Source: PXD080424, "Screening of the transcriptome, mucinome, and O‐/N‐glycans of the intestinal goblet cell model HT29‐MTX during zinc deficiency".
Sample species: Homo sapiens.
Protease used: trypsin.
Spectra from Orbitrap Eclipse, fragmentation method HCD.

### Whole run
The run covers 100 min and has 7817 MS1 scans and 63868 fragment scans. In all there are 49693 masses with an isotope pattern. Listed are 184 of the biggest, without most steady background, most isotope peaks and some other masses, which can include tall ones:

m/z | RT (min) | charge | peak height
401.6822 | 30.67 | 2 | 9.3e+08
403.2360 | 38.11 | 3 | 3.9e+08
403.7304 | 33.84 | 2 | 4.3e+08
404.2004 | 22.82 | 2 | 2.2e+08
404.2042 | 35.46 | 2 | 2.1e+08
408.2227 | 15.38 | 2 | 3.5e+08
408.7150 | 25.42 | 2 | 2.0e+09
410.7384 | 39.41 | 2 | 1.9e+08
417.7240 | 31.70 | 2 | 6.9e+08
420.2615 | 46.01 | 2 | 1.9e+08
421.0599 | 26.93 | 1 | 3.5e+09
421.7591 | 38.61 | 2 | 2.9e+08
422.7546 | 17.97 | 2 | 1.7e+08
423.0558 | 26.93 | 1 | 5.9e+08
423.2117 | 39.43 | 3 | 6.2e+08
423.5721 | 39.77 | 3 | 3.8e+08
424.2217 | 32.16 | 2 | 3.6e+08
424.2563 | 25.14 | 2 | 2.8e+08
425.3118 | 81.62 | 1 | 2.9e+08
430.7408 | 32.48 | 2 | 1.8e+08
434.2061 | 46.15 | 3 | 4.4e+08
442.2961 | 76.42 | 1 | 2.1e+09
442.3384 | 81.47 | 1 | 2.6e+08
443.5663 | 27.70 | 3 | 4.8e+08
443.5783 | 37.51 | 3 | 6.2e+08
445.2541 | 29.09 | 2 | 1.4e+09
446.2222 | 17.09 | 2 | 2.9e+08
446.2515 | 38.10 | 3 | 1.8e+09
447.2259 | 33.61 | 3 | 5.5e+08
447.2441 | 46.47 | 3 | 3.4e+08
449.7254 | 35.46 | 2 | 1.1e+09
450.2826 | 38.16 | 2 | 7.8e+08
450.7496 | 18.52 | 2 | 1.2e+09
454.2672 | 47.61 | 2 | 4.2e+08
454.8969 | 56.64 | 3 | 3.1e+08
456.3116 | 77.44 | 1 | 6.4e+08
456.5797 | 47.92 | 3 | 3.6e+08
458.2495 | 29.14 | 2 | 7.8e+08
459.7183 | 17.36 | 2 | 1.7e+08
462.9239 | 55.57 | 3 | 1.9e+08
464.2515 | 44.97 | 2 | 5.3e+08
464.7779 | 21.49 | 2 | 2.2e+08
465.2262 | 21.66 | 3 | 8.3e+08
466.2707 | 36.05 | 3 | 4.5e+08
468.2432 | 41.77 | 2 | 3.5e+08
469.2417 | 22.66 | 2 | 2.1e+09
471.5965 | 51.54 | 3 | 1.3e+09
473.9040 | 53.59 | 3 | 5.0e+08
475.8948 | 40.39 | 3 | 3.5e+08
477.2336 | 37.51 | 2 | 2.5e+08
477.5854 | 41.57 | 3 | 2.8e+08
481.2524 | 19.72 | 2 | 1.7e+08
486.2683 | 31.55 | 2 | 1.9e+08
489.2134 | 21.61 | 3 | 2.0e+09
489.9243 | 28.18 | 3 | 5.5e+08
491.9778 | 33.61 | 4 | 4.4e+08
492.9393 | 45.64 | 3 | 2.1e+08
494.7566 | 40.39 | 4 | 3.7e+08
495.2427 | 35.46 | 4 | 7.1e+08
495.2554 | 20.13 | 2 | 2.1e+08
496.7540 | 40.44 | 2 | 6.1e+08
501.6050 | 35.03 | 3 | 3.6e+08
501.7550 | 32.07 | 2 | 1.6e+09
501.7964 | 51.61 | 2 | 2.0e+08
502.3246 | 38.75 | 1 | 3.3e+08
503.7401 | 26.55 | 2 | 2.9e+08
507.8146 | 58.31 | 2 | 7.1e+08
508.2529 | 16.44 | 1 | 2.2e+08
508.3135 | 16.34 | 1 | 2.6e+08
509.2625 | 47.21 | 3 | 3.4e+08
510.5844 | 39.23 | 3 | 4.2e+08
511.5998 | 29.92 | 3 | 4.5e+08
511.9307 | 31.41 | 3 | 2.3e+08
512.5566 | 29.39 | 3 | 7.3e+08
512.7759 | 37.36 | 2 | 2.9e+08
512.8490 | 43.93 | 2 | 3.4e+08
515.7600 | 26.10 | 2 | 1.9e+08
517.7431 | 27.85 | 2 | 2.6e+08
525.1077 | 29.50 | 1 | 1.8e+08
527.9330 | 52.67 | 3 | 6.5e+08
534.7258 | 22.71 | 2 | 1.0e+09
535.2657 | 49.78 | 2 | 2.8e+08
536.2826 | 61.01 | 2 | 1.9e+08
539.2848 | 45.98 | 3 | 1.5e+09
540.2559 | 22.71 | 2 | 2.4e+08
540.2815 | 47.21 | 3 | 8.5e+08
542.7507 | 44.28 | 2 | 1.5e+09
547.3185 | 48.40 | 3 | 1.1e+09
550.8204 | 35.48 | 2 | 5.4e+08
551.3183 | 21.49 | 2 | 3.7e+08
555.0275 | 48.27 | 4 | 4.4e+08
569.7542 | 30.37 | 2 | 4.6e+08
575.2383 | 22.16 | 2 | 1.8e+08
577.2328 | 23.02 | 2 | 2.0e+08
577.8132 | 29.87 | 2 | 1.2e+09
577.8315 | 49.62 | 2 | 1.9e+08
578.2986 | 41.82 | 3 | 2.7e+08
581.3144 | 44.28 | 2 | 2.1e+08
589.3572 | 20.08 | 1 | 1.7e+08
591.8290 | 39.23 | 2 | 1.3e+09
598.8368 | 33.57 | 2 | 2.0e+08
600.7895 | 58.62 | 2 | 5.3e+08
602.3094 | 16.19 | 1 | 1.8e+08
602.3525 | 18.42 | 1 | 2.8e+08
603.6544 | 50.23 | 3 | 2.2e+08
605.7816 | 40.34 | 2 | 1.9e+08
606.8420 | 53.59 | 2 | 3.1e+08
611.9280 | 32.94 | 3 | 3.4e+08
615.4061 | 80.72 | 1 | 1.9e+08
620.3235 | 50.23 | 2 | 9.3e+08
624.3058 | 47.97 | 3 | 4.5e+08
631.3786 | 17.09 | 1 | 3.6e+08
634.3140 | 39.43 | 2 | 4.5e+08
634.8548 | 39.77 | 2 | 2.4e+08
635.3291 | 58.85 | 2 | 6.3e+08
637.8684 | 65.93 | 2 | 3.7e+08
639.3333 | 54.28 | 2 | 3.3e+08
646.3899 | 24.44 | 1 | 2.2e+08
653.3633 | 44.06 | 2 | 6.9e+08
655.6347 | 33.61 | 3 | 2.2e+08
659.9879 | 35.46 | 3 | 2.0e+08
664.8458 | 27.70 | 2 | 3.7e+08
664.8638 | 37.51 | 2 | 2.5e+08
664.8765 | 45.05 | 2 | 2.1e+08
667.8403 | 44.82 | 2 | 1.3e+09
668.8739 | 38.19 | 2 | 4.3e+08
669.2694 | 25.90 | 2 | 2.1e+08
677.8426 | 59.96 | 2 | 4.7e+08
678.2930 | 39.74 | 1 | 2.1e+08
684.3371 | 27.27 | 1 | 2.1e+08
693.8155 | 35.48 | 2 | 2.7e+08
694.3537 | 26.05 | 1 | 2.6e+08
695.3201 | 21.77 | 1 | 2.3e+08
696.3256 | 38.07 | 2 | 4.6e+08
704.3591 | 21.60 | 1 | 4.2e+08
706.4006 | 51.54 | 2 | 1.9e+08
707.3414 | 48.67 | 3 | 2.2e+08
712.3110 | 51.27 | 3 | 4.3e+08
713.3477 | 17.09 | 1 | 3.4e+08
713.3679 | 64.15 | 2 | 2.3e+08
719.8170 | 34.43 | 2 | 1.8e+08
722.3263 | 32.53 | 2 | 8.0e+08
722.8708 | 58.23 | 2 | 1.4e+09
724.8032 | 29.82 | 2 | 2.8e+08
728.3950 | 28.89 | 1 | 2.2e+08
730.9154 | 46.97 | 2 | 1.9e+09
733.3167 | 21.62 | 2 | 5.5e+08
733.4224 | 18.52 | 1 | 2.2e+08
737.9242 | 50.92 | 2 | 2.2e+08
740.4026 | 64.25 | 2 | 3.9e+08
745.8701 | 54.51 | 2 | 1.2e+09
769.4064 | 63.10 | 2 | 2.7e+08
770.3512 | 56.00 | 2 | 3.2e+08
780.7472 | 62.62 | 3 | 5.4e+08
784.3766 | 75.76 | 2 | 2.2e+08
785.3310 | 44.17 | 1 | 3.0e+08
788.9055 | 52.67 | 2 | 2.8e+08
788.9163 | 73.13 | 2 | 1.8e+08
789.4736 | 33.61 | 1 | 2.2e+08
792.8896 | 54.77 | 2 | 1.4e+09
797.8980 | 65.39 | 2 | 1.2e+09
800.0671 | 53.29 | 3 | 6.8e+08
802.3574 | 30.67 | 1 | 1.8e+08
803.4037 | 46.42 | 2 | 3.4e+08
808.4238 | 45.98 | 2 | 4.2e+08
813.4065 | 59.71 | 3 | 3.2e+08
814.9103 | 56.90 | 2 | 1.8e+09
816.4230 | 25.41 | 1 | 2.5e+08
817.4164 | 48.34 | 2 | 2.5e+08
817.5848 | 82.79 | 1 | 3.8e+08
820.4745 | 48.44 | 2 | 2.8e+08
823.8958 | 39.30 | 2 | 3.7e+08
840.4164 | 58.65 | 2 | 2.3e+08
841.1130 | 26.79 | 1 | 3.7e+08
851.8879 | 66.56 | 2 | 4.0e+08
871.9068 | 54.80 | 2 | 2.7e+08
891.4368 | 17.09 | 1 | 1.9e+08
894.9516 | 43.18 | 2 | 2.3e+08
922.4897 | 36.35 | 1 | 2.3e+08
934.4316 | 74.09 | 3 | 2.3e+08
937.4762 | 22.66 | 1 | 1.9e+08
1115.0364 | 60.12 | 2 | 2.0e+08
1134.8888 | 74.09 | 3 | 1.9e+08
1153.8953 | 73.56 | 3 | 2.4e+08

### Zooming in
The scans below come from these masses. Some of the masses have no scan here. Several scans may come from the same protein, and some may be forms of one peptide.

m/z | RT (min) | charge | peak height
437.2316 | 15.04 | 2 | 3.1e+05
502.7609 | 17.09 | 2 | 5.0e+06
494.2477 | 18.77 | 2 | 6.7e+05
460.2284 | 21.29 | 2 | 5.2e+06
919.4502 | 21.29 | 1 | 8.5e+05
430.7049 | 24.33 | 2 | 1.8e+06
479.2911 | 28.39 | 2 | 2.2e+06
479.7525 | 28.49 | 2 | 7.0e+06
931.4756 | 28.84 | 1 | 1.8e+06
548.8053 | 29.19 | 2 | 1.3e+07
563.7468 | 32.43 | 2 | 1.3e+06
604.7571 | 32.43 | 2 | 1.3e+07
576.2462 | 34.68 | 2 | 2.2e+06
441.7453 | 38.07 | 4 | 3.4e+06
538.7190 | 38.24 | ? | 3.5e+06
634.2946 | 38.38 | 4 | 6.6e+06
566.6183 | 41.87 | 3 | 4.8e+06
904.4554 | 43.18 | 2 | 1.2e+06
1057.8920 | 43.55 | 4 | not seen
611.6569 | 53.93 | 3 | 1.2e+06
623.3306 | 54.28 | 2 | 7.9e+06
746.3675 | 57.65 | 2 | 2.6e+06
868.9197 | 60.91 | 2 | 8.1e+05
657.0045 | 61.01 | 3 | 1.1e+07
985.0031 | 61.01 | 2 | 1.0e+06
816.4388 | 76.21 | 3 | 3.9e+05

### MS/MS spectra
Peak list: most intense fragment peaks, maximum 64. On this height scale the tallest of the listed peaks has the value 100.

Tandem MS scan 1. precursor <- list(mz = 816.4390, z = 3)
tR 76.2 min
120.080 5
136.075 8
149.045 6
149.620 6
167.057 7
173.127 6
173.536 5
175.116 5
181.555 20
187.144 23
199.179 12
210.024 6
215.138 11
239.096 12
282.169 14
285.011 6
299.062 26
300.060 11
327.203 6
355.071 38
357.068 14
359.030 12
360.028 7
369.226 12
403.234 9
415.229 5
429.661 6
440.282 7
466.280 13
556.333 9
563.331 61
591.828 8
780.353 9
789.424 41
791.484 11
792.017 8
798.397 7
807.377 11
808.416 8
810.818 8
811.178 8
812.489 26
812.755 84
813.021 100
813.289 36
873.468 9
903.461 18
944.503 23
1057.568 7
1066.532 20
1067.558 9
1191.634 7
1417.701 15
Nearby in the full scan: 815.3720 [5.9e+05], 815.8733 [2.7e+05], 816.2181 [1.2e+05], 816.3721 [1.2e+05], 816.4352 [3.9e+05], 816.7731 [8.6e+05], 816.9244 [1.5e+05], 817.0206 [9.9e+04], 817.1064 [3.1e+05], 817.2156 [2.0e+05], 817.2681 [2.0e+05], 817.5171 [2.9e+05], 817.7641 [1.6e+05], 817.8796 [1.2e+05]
Ions assigned:
563.331  y5
789.424  y7
1066.532  y9
903.461  y8
282.169  y5^2
466.280  y4
199.179  a2
369.226  y3
136.075  immonium Y
440.282  b5
327.203  internal-LGGV
175.116  y1
Match: ILGGVISAISEAAAQYNPEPPPPR
P(correct): 90%

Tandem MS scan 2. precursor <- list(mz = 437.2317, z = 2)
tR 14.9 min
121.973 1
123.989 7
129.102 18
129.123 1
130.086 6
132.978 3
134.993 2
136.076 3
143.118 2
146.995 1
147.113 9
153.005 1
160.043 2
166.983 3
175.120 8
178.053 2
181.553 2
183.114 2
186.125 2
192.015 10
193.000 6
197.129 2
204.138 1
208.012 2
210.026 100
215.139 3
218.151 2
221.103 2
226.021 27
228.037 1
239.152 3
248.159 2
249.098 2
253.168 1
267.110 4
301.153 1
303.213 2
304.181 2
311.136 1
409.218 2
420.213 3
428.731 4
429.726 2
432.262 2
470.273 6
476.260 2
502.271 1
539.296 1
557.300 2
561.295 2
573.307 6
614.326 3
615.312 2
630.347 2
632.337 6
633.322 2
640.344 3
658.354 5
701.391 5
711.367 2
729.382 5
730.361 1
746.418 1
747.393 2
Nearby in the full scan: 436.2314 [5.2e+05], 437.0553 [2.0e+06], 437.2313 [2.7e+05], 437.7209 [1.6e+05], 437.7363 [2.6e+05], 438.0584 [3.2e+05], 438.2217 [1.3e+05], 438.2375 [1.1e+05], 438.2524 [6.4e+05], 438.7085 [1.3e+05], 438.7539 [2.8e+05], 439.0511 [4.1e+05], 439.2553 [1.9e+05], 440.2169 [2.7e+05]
Ions assigned:
129.102  y1-H2O
147.113  y1
130.086  y1-NH3
573.307  y5
186.125  b2
248.159  y2
476.260  y4
301.153  b3
Match: GKDPPMTK
P(correct): 90%

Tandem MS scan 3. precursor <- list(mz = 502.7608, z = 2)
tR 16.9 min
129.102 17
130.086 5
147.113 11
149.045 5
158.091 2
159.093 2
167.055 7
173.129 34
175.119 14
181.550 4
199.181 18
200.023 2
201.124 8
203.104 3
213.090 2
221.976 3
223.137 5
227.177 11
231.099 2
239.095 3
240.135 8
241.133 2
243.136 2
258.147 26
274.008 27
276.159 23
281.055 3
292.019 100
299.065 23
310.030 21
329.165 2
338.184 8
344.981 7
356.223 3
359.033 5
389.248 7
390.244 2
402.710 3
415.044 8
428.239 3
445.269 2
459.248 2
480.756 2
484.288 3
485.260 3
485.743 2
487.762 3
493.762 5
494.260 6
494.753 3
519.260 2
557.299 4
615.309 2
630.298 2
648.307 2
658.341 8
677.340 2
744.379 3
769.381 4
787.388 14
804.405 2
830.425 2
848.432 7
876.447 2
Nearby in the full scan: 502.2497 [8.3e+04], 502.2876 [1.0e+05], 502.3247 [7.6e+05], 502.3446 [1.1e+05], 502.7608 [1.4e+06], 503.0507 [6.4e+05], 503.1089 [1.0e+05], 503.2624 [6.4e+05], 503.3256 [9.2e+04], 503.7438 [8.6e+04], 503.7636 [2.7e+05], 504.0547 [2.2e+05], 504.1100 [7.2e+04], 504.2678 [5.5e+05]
Ions assigned:
173.129  a2
175.119  y1
787.388  y6-NH3
201.124  b2
494.260  p-NH3^2
493.762  p-H2O^2
402.710  y6^2
804.405  y6
648.307  y5
630.298  y5-H2O
519.260  y4
158.091  y1-NH3
615.309  b5
Match: ISREESQR
P(correct): 90%
Next best: SLETENRR, 10%
The fragments do not clearly separate these candidates.

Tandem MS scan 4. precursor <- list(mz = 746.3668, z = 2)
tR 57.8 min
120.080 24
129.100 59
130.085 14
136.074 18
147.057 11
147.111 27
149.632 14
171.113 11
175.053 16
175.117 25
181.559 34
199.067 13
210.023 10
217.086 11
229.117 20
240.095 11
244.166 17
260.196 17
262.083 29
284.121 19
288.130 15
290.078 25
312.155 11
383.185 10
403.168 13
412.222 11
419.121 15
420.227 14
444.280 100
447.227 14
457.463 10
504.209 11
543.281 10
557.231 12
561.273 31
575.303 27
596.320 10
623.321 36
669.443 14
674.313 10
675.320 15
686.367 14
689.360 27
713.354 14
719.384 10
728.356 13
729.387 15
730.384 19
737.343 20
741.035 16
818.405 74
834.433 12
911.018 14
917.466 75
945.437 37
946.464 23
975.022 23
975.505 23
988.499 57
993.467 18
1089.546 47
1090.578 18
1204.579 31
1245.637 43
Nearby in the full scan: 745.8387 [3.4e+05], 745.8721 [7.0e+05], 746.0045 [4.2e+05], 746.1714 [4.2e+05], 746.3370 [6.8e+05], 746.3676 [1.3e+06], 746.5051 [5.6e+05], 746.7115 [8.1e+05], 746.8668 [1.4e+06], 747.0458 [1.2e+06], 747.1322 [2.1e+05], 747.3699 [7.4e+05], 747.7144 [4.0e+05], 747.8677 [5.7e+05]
Ions assigned:
444.280  y4
917.466  y8
818.405  y7
129.100  y1-H2O
988.499  y9
1089.546  y10
1204.579  y11
147.111  y1
689.360  y6
737.343  p-H2O^2
260.196  y2
175.053  b2
288.130  b3
130.085  y1-NH3
403.168  b4
557.231  b6-H2O
504.209  b5
147.057  a2
674.313  b7
Match: ACLDTAVENMPSLK
P(correct): 99%

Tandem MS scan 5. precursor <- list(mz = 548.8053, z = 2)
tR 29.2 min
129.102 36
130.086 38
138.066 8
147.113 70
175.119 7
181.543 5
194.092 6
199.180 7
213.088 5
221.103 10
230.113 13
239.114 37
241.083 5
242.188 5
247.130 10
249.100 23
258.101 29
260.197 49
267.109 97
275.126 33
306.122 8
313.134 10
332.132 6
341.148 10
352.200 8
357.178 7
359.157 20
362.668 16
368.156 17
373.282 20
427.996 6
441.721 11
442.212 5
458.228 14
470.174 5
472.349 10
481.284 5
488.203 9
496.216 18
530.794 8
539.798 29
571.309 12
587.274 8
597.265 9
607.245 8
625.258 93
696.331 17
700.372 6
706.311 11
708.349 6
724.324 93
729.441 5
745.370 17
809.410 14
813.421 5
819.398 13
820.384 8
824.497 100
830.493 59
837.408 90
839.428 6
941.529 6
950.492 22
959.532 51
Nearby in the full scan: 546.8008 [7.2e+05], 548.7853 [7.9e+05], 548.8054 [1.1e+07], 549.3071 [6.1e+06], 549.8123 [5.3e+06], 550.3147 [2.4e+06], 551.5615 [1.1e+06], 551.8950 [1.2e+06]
Ions assigned:
267.109  b2
625.258  b5
724.324  b6
837.408  b7
147.113  y1
830.493  y7
959.532  y8
260.197  y2
130.086  y1-NH3
239.114  a2
129.102  y1-H2O
539.798  p-H2O^2
249.100  b2-H2O
950.492  b8
359.157  internal-ETQ
373.282  y3
496.216  b4
696.331  a6
368.156  b3
362.668  b6^2
458.228  internal-TQEV
809.410  a7
819.398  b7-H2O
230.113  internal-TQ
706.311  b6-H2O
313.134  b5^2
472.349  y4
341.148  internal-ETQ-H2O
597.265  a5
607.245  b5-H2O
820.384  b7-NH3
357.178  internal-QEV
941.529  y8-H2O
729.441  y6
242.188  y2-H2O
Match: HETQEVLIK
P(correct): 99%

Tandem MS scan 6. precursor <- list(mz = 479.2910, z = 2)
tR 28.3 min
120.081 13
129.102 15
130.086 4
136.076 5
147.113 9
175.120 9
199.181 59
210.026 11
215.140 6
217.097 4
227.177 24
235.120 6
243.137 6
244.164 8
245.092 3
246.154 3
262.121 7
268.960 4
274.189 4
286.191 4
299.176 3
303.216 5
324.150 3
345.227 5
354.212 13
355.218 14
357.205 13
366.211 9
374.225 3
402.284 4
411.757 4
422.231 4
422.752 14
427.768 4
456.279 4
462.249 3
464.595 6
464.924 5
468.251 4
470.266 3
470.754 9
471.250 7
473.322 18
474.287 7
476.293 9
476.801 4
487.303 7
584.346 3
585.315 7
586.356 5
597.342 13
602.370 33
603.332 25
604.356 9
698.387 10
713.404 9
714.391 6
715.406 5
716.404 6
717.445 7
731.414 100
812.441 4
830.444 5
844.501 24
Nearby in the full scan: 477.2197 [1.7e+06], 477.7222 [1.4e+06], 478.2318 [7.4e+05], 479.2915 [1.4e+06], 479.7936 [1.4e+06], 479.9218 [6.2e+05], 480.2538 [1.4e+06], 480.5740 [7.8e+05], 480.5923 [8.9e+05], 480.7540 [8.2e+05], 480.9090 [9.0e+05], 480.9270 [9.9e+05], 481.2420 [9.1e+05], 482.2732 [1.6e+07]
Ions assigned:
731.414  y6
199.181  a2
602.370  y5
227.177  b2
844.501  y7
473.322  y4
129.102  y1-H2O
422.752  y7^2
357.205  y6-H2O^2
147.113  y1
713.404  y6-H2O
366.211  y6^2
243.137  internal-LE
714.391  y6-NH3
215.140  internal-LE-CO
303.216  y2
402.284  y3
130.086  y1-NH3
286.191  y2-NH3
584.346  y5-H2O
Match: LLEEAVRK
P(correct): 99%

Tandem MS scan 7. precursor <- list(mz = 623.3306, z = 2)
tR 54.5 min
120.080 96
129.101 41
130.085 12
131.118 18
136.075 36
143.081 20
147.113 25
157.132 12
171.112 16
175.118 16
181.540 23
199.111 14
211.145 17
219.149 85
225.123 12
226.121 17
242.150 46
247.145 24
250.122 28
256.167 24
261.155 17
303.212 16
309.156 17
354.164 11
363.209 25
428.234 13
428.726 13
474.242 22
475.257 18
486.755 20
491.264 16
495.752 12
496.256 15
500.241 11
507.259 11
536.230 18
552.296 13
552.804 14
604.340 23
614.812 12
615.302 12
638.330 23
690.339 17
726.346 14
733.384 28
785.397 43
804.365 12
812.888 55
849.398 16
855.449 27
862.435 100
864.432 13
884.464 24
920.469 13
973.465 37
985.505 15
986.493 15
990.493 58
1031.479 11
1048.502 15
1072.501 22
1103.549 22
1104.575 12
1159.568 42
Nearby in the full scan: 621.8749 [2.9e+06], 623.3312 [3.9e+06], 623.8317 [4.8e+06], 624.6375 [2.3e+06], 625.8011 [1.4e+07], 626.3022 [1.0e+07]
Ions assigned:
862.435  y7
990.493  y8
129.101  y1-H2O
973.465  y8-NH3
250.122  y2
733.384  y6
147.113  y1
363.209  y3
256.167  b3
604.340  y5
474.242  y4-NH3
143.081  b2
491.264  y4
552.296  y9^2
495.752  y8^2
130.085  y1-NH3
614.812  p-NH3^2
Match: AALQEELQLCK
P(correct): 99%

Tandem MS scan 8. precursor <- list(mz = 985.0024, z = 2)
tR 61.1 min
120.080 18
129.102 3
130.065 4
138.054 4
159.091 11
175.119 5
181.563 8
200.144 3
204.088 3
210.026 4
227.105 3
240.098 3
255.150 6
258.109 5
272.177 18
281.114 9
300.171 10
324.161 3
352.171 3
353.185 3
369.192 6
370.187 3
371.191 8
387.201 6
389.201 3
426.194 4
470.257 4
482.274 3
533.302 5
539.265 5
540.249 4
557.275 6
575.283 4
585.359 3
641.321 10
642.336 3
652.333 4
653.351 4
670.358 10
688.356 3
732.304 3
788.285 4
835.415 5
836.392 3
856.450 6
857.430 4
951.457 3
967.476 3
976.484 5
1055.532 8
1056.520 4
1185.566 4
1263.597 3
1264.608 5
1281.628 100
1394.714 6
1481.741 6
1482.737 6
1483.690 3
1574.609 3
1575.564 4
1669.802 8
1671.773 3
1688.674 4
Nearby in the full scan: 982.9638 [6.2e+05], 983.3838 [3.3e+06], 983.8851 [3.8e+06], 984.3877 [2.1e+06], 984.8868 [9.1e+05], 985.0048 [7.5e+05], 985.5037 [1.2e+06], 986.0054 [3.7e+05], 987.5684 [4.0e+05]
Ions assigned:
1281.628  y11
272.177  a2
159.091  immonium W
670.358  y6
300.171  b2
641.321  y11^2
1669.802  y15
1055.532  y9
369.192  b3-H2O
1482.737  y13 M+1
1394.714  y12
557.275  b5-H2O
856.450  y7
1481.741  y13
387.201  b3
835.415  y15^2
976.484  p-NH3^2
1264.608  y11-NH3
175.119  y1
533.302  y5
575.283  b5
426.194  internal-PEAQ
967.476  b9-H2O
389.201  internal-LSTS
688.356  b6
Match: WLSTSIPEAQWHSSLAR
P(correct): 99%

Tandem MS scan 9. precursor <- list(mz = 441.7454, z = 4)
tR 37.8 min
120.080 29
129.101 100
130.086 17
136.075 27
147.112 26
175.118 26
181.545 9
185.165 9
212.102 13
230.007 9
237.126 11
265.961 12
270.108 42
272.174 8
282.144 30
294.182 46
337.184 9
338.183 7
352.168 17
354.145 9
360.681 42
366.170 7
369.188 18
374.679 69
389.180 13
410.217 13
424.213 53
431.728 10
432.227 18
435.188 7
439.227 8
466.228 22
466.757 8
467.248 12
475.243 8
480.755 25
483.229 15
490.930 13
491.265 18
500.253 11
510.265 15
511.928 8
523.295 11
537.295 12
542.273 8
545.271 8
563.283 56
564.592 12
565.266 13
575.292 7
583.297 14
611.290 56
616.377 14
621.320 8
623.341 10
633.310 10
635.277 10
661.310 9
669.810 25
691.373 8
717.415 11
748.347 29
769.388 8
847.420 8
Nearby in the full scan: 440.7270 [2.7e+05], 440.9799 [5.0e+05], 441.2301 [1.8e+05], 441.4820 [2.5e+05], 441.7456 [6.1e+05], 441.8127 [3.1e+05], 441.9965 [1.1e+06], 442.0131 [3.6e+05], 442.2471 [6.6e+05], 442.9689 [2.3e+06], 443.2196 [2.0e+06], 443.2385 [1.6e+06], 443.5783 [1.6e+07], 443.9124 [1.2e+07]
Ions assigned:
129.101  y1-H2O
374.679  b6^2
563.283  y5
611.290  b5
424.213  b7^2
294.182  y2
270.108  internal-PGD
282.144  y5^2
120.080  immonium F
748.347  b6
147.112  y1
480.755  b8^2
466.228  y4
369.188  b3
491.265  b13^3 M+1
130.086  y1-NH3
352.168  b3-NH3
483.229  b4
583.297  a5
490.930  b13^3
537.295  b9^2
337.184  y6-H2O^2
847.420  b7
691.373  y6
545.271  y5-H2O
366.170  b6-NH3^2
Match: RPDNQHVILKPGDFK
P(correct): 99%

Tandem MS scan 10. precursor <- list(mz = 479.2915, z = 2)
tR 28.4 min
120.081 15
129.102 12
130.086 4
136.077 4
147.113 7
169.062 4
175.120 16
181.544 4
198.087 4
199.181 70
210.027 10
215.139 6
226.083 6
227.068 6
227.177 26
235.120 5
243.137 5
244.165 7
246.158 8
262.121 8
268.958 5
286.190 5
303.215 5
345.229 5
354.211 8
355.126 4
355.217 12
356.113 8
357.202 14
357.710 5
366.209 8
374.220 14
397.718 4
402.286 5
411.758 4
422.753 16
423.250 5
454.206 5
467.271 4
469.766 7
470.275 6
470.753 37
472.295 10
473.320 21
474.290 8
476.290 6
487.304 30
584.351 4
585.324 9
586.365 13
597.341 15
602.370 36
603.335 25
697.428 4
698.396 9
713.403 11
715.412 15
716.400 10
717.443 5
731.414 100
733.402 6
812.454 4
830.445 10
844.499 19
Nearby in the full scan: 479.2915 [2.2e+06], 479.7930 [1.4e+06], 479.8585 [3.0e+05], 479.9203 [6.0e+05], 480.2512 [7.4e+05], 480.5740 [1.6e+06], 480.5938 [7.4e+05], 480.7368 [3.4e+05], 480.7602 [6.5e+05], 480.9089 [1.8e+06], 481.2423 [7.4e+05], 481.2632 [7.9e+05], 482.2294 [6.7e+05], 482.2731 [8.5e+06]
Same precursor as scan 6 and at about the same time. Shared peaks include scan 6's y2, y3, y4, y5, y6, y6^2, y7 and y7^2.
Ions assigned:
731.414  y6
199.181  a2
602.370  y5
227.177  b2
473.320  y4
844.499  y7
422.753  y7^2
357.202  y6-H2O^2
129.102  y1-H2O
713.403  y6-H2O
366.209  y6^2
147.113  y1
215.139  internal-LE-CO
243.137  internal-LE
286.190  y2-NH3
303.215  y2
402.286  y3
130.086  y1-NH3
397.718  b7-NH3^2
584.351  y5-H2O
Match: LLEEAVRK
P(correct): 99%

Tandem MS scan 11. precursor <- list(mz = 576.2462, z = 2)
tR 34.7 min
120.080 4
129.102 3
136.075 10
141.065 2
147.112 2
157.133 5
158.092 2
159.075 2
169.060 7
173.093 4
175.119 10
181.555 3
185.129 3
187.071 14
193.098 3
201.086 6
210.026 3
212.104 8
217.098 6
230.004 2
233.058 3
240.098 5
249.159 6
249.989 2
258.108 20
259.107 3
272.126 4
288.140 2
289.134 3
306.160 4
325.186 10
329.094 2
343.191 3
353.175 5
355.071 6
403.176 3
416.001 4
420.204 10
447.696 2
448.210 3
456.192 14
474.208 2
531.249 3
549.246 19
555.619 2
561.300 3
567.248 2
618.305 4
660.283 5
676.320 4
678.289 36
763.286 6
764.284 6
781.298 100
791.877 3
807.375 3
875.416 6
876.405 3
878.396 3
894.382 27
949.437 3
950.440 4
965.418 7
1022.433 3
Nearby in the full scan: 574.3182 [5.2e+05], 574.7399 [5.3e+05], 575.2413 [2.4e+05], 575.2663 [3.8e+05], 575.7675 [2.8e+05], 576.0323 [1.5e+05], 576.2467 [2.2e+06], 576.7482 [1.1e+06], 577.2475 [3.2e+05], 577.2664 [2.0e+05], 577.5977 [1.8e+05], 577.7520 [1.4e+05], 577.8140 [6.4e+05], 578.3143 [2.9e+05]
Ions assigned:
781.298  y6
678.289  y5
894.382  y7
258.108  b3
549.246  y4
187.071  b2
456.192  b5-H2O
420.204  y3
175.119  y1
169.060  b2-H2O
965.418  y8
763.286  y6-H2O
660.283  y5-H2O
157.133  internal-AL-CO
240.098  b3-H2O
306.160  y2
403.176  y3-NH3
233.058  internal-CE
1022.433  y9
289.134  y2-NH3
185.129  internal-AL
447.696  y7^2
288.140  internal-ALC
158.092  y1-NH3
159.075  a2
474.208  b5
Match: EGALCEENMR
P(correct): 99%

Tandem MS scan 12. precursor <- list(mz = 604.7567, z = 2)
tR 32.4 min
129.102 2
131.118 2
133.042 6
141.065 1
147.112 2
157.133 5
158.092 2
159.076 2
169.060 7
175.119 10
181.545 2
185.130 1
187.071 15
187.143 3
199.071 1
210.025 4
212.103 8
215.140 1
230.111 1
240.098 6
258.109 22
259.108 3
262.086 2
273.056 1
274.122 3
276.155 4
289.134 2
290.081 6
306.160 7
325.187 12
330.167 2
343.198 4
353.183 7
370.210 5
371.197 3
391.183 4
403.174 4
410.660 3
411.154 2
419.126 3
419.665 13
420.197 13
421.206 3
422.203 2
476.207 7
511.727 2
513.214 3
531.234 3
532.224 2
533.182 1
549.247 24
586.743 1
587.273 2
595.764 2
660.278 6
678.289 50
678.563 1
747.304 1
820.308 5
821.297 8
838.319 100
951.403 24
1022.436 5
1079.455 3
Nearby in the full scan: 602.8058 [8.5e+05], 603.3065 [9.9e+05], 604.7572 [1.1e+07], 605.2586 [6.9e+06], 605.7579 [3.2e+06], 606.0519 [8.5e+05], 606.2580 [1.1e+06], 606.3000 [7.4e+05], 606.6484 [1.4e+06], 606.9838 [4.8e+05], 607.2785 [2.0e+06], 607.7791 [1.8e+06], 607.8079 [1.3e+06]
Relative to scan 11, the neutral mass is about 57.02 Da heavier. The peaks in common include scan 11's b2, b3, y1, y2, y3, y4 and y5. Moved by the same mass, divided by the ion's charge: scan 11's y6 to 838.319, y7 to 951.403, y7^2 to 476.207, y8 to 1022.436, y9 to 1079.455.
Ions assigned:
838.319  y6
678.289  y5
951.403  y7
549.247  y4
258.109  b3
187.071  b2
420.197  y3
419.665  y6^2
175.119  y1
821.297  y6-NH3
169.060  b2-H2O
306.160  y2
476.207  y7^2
353.183  b4-H2O
133.042  immonium C(cam)
660.278  b6
240.098  b3-H2O
290.081  internal-C(cam)E
1022.436  y8
820.308  y6-H2O
157.133  internal-AL-CO
403.174  y3-NH3
343.198  a4
410.660  y6-H2O^2
419.126  internal-C(cam)EE
371.197  b4
274.122  internal-LC(cam)
1079.455  y9
531.234  y4-H2O
513.214  b5-H2O
289.134  y2-NH3
532.224  y4-NH3
262.086  internal-C(cam)E-CO
411.154  y6-NH3^2
158.092  y1-NH3
511.727  y8^2
159.076  a2
230.111  a3
185.130  internal-AL
Match: EGALC(cam)EENMR
P(correct): 99%

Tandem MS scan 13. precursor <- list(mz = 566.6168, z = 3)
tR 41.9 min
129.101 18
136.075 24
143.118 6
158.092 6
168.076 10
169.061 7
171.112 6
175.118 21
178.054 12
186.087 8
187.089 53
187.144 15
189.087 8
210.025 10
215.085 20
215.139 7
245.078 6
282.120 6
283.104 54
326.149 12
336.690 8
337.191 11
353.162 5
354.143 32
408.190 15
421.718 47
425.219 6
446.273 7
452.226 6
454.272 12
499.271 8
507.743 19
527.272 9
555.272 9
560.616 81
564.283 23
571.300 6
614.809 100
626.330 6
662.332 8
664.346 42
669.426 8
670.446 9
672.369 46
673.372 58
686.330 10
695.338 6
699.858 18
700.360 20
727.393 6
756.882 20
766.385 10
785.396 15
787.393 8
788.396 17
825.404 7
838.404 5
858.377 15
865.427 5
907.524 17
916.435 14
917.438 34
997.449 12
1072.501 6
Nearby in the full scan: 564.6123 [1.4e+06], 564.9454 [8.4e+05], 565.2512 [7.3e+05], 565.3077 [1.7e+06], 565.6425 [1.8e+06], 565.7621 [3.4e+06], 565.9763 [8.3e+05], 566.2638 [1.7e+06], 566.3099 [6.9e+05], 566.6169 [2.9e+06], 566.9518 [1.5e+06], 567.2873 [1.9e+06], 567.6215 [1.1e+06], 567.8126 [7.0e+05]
Ions assigned:
614.809  y10^2
560.616  p-H2O^3
283.104  b3-NH3
421.718  y6^2
664.346  y11^2
354.143  b4-NH3
136.075  immonium Y
564.283  y9^2
175.118  y1
756.882  y13^2
700.360  y12^2 M+1
507.743  y8^2
699.858  y12^2
785.396  y14^2
187.144  internal-TL-CO
997.449  y8-NH3
168.076  b2-H2O
555.272  y9-H2O^2
662.332  y5-NH3
499.271  y4-NH3
186.087  b2
215.139  internal-TL
169.061  b2-NH3
825.404  y6-NH3
158.092  a2
452.226  b5-H2O
171.112  internal-AV
282.120  b3-H2O
143.118  internal-AV-CO
353.162  b4-H2O
838.404  b9-H2O
Match: QGNAVTLGDYYQGRR
P(correct): 99%

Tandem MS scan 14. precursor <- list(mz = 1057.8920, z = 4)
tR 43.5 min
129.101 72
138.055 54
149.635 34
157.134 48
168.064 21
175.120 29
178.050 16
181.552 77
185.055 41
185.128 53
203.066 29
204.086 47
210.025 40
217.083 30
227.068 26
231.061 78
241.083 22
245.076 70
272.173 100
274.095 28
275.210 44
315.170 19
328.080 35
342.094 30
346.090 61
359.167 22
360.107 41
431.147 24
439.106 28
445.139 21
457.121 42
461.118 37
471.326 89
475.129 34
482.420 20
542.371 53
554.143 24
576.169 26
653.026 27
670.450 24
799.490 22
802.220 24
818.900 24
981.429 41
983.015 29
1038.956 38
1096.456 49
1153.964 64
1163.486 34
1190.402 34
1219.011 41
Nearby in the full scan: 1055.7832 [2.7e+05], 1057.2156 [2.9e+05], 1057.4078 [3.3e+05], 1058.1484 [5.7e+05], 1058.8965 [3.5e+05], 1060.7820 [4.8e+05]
Ions assigned: none
Match: not identified

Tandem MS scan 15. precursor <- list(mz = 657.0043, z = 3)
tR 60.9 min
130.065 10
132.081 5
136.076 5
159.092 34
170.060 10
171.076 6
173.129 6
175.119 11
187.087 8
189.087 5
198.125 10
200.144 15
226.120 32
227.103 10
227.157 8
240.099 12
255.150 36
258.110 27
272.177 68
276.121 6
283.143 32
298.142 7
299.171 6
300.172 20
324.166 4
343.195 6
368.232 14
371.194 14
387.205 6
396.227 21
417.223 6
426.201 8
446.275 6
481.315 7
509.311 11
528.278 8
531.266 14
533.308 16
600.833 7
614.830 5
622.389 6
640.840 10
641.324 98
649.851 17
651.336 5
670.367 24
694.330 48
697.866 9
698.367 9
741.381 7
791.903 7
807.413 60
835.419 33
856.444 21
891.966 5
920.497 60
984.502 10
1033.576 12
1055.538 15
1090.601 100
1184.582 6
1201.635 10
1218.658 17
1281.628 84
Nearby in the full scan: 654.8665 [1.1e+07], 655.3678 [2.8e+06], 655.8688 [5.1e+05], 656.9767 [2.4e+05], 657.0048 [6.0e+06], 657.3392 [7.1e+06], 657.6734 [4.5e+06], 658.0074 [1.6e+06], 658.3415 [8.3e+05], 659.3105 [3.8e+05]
The same neutral mass as scan 8, in a different charge state and at about the same time. Shared peaks include that scan's y1, y5, y6, y7, y9, y11, y11^2 and y15^2.
Ions assigned:
641.324  y11^2
1281.628  y11
272.177  a2
159.092  immonium W
835.419  y15^2
258.110  internal-STS-H2O
670.367  y6
856.444  y7
300.172  b2
533.308  y5
1055.538  y9
175.119  y1
984.502  y8
227.103  internal-PE
698.367  y12^2 M+1
697.866  y12^2
426.201  internal-PEAQ
528.278  y9^2
298.142  internal-PEA
791.903  y14^2
741.381  y13^2
1184.582  y10
276.121  internal-STS
171.076  internal-ST-H2O
446.275  y4
387.205  b3
651.336  p-NH3^3
891.966  y16^2
189.087  internal-ST
Match: WLSTSIPEAQWHSSLAR
P(correct): 99%

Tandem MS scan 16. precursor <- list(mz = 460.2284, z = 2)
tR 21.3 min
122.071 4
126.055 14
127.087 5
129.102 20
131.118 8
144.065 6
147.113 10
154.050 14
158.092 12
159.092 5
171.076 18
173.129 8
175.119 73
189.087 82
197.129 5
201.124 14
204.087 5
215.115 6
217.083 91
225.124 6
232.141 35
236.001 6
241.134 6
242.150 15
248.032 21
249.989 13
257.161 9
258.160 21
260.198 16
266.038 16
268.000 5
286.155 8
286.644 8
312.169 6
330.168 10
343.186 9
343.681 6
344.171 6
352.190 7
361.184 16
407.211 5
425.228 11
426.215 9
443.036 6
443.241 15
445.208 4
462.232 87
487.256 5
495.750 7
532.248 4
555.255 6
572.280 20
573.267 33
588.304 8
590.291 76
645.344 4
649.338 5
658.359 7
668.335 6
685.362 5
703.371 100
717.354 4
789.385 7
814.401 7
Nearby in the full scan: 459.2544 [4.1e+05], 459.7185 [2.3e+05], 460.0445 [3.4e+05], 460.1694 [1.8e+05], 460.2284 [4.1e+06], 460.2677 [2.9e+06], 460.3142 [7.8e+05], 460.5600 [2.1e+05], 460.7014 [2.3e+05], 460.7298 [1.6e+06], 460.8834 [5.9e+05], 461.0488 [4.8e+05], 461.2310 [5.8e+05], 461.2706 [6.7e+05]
Ions assigned:
703.371  y6
217.083  b2
462.232  y4
189.087  a2
590.291  y5
175.119  y1
232.141  y2
573.267  y5-NH3
572.280  y5-H2O
361.184  y3
242.150  internal-LQ
158.092  y1-NH3
330.168  b3
343.186  y6-H2O^2
286.644  y5-H2O^2
352.190  y6^2
814.401  y7-H2O
215.115  y2-NH3
343.681  y6-NH3^2
685.362  y6-H2O
445.208  y4-NH3
Match: SELQTEGR
P(correct): 99%

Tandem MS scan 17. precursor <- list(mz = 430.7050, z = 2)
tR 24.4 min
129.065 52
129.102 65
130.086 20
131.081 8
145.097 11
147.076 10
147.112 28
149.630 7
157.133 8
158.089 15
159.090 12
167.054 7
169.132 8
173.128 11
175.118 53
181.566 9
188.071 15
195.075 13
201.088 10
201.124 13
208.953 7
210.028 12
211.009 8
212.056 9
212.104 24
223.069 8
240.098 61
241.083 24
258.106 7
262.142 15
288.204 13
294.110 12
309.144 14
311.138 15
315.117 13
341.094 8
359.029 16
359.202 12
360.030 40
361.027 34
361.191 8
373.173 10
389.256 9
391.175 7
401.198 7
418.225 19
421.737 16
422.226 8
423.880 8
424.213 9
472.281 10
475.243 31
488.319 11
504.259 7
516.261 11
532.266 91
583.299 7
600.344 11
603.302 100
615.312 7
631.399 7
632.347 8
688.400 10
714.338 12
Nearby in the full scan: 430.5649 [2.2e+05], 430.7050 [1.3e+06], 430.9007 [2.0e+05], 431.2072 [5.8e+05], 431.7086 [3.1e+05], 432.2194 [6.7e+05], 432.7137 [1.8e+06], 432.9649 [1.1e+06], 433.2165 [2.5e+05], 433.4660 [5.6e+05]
Ions assigned:
603.302  y6
532.266  y5
240.098  b2-H2O
175.118  y1
475.243  y4
241.083  b2-NH3
418.225  y3
311.138  b3-H2O
158.089  y1-NH3
714.338  y7-NH3
159.090  immonium W
361.191  y2
258.106  b2
401.198  y3-NH3
Match: EQAGGGWR
P(correct): 99%

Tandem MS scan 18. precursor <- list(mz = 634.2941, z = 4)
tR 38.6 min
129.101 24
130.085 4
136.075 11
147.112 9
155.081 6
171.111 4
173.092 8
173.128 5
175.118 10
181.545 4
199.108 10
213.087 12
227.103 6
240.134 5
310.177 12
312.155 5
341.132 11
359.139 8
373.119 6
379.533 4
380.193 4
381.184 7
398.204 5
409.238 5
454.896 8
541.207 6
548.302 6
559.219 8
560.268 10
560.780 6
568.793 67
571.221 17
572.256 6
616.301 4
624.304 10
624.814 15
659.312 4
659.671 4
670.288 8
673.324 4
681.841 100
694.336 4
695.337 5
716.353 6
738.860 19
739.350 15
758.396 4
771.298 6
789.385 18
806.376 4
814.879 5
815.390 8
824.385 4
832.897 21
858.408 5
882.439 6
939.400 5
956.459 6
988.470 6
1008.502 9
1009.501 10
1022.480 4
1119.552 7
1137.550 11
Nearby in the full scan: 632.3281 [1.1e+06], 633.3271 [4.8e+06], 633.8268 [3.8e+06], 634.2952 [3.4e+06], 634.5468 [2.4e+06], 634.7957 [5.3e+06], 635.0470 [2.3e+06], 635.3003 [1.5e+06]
Ions assigned:
681.841  y11^2
568.793  y9^2
832.897  y14^2
738.860  y12^2
789.385  y13^2
571.221  internal-PTC(cam)PD
213.087  internal-PD
175.118  y1
199.108  internal-PT
624.304  y10-H2O^2
359.139  internal-PTC(cam)
454.896  y11^3
559.219  b5
670.288  internal-PTC(cam)PDV
173.092  a2
1119.552  y9-NH3
381.184  b4-H2O
548.302  y4-NH3
373.119  internal-C(cam)PD
771.298  b7
227.103  internal-PE
882.439  y15^2
988.470  y17^2
541.207  b5-H2O
312.155  internal-PDV
939.400  b9-H2O
673.324  y11-NH3^2
824.385  y14-NH3^2
379.533  y9^3
171.111  internal-PT-CO
1022.480  y8-NH3
659.312  y17^3
Match: EAPTC(cam)PDVSTNPEPC(cam)SLNPHRR
P(correct): 90%

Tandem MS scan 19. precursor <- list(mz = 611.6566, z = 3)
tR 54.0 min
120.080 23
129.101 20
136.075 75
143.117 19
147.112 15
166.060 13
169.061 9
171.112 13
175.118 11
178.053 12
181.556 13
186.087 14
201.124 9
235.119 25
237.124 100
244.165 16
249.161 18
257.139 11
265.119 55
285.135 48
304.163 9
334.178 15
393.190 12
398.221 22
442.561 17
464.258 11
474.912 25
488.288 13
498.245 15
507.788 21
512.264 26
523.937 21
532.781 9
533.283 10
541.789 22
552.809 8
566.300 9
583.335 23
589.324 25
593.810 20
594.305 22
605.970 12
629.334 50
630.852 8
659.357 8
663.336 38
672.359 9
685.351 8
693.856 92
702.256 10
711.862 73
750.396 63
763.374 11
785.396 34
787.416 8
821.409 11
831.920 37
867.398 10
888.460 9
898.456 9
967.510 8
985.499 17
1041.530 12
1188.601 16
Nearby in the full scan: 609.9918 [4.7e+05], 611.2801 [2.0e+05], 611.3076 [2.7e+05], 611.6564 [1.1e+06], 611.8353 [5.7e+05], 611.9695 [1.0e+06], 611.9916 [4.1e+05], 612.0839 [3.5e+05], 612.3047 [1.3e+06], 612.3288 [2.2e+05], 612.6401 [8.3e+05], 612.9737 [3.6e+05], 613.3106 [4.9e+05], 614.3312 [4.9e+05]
Ions assigned:
693.856  y12^2
136.075  immonium Y
750.396  y13^2
629.334  y11^2
831.920  y14^2
507.788  y8^2
593.810  y10^2
143.117  a2
334.178  b3
171.112  b2
605.970  p-NH3^3
175.118  y1
821.409  b15-NH3^2
304.163  y2
888.460  y15^2
685.351  y12-NH3^2
Match: GLYLEAGDVVVRQEER
P(correct): 99%

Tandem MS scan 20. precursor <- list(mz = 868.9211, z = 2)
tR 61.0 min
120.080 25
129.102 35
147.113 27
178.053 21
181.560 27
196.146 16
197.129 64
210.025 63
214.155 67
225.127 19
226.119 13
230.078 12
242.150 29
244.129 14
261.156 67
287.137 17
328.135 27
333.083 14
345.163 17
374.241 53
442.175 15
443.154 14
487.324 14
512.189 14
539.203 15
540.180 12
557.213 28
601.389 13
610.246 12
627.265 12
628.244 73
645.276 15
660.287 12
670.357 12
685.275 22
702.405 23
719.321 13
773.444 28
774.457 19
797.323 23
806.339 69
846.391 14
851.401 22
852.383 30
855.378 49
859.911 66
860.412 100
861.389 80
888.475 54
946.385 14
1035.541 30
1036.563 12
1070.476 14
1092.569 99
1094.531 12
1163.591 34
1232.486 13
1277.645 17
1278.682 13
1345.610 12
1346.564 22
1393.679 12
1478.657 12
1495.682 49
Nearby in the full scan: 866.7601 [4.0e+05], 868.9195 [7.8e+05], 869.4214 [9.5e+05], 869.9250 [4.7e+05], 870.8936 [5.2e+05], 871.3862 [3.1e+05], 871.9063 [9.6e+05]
Ions assigned:
860.412  p-NH3^2
1092.569  y10
628.244  b6-NH3
261.156  y2
214.155  a2
859.911  p-H2O^2
888.475  y8
374.241  y3
1495.682  y14
129.102  y1-H2O
1163.591  y11
1035.541  y9
242.150  b2
557.213  b5-NH3
773.444  y7
328.135  b3-NH3
147.113  y1
120.080  immonium F
702.405  y6
1346.564  b13-NH3
225.127  b2-NH3
287.137  internal-ATN
345.163  b3
1277.645  y12
645.276  b6
442.175  b4-H2O
487.324  y4
443.154  b4-NH3
244.129  y2-NH3
333.083  internal-CDN
946.385  b9-H2O
1232.486  b12-H2O
1478.657  y14-NH3
1345.610  b13-H2O
627.265  b6-H2O
230.078  internal-DN
Match: QLCDNAGFDATNILNK
P(correct): 99%

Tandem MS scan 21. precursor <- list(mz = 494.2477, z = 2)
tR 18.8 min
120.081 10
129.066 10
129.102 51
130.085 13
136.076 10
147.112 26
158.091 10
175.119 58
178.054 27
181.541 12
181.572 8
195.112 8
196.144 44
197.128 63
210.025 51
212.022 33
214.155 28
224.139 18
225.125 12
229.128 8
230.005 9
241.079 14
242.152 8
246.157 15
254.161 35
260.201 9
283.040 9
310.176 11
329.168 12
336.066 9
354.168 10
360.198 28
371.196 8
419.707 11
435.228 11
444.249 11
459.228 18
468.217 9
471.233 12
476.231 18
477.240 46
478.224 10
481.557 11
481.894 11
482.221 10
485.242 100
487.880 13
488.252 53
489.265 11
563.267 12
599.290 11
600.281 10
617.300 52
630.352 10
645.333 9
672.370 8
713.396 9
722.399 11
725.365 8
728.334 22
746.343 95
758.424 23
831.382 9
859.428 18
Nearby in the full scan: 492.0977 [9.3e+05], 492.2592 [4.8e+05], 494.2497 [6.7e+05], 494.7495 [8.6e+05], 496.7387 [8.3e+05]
Ions assigned:
485.242  p-H2O^2
746.343  y6
175.119  y1
488.252  y4
617.300  y5
214.155  a2
360.198  y3
728.334  y6-H2O
859.428  y7
224.139  b2-H2O
246.157  y2
225.125  b2-NH3
471.233  y4-NH3
599.290  y5-H2O
354.168  b3-NH3
158.091  y1-NH3
600.281  y5-NH3
482.221  b4-H2O
229.128  y2-NH3
371.196  b3
242.152  b2
Match: QLEEQNAR
P(correct): 99%

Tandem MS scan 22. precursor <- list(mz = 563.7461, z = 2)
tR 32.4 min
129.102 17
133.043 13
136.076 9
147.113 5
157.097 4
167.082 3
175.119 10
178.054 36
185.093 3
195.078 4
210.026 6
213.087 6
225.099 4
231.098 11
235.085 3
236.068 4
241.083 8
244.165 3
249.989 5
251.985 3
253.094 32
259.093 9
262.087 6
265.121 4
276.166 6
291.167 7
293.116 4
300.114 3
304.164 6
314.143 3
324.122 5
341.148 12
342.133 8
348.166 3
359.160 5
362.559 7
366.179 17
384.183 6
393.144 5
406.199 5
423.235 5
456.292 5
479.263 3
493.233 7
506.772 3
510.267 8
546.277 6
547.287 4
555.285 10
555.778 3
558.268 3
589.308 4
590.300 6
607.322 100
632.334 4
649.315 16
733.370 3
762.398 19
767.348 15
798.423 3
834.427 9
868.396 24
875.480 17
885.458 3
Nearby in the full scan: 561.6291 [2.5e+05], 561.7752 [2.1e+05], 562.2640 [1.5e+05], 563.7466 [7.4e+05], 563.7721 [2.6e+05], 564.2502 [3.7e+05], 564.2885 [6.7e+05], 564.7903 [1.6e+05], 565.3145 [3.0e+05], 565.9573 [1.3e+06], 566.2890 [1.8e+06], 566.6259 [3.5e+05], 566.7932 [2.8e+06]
Ions assigned:
607.322  y5
868.396  y7
767.348  y6
133.043  immonium C(cam)
231.098  a2
175.119  y1
259.093  b2
241.083  b2-H2O
342.133  b3-H2O
510.267  y4
493.233  y4-NH3
304.164  y5^2
384.183  y6^2
276.166  y2
590.300  y5-NH3
423.235  y3
589.308  y5-H2O
Match: EETC(cam)PSFTR
P(correct): 99%

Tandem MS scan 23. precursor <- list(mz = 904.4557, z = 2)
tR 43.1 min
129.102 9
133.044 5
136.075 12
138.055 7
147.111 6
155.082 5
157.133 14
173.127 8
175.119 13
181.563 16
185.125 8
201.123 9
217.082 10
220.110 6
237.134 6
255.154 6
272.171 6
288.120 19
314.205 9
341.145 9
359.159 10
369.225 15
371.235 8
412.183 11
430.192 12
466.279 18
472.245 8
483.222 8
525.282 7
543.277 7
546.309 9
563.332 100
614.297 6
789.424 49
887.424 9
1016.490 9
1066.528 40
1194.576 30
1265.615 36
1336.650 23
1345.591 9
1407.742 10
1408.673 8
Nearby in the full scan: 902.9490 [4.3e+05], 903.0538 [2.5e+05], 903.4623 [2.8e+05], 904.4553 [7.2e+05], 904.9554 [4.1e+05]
Against scan 1, the neutral mass is about 639.40 Da lighter. The peaks in common include scan 1's y1, y3, y4, y5, y7 and y9.
Ions assigned:
563.332  y5
789.424  y7
1066.528  y9
1265.615  y11
1194.576  y10
1336.650  y12
288.120  internal-SEA
466.279  y4
369.225  y3
157.133  a2
175.119  y1
136.075  immonium Y
217.082  internal-SE
546.309  y5-NH3
201.123  internal-IS
341.145  internal-NPE
887.424  b9-H2O
472.245  b5
173.127  internal-IS-CO
185.125  b2
543.277  b6
272.171  y2
Match: AISEAAAQYNPEPPPPR
P(correct): 99%

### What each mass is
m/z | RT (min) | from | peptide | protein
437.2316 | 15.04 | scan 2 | GKDPPMTK | LIPH
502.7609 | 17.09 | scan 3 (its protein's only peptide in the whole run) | ISREESQR | GRB7 (rests on one peptide)
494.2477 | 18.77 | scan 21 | QLEEQNAR | DCTN1
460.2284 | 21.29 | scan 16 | SELQTEGR | MUC2
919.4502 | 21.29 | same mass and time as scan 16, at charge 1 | SELQTEGR | MUC2
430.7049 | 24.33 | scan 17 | EQAGGGWR | LSR
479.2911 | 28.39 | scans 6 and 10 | LLEEAVRK | LSR
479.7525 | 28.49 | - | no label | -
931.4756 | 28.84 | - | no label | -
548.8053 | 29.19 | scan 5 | HETQEVLIK | MUC2
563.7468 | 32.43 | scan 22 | EETC(cam)PSFTR | LIPH
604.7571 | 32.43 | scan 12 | EGALC(cam)EENMR | EEF2
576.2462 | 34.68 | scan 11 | EGALCEENMR | EEF2
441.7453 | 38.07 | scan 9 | RPDNQHVILKPGDFK | MUC2
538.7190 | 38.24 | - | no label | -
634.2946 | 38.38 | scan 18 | EAPTC(cam)PDVSTNPEPC(cam)SLNPHRR | MUC2
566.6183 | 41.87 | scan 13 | QGNAVTLGDYYQGRR | LSR
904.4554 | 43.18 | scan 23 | AISEAAAQYNPEPPPPR | CAPNS1
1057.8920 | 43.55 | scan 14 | no label | -
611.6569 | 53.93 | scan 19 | GLYLEAGDVVVRQEER | MUC2
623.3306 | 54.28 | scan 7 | AALQEELQLCK | FASN
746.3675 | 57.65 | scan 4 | ACLDTAVENMPSLK | FASN
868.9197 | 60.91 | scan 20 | QLCDNAGFDATNILNK | CCT7
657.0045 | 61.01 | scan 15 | WLSTSIPEAQWHSSLAR | FASN
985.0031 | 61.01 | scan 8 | WLSTSIPEAQWHSSLAR | FASN
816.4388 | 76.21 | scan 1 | ILGGVISAISEAAAQYNPEPPPPR | CAPNS1

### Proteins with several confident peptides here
- Scans 1 and 23: 2 peptides of Calpain small subunit 1 (CAPNS1, P04632). These scans cover residues 61-84 of its 268 residues.
- Scans 2 and 22: 2 peptides of Lipase member H (LIPH, Q8WWY8). These scans cover residues 19-27 and 308-315 of its 451 residues.
- Scans 4, 7, 8 and 15: 3 peptides of Fatty acid synthase (FASN, P49327). These scans cover residues 712-728, 1132-1142 and 1226-1239 of its 2511 residues.
- Scans 5, 9, 16, 18 and 19: 5 peptides of Mucin-2 (MUC2, Q02817). These scans cover residues 21-28, 724-739, 1023-1044, 4653-4661 and 5109-5123 of its 5289 residues.
- Scans 6, 10, 13 and 17: 3 peptides of Lipolysis-stimulated lipoprotein receptor (LSR, Q86X29). These scans cover residues 180-194, 478-485 and 590-597 of its 649 residues.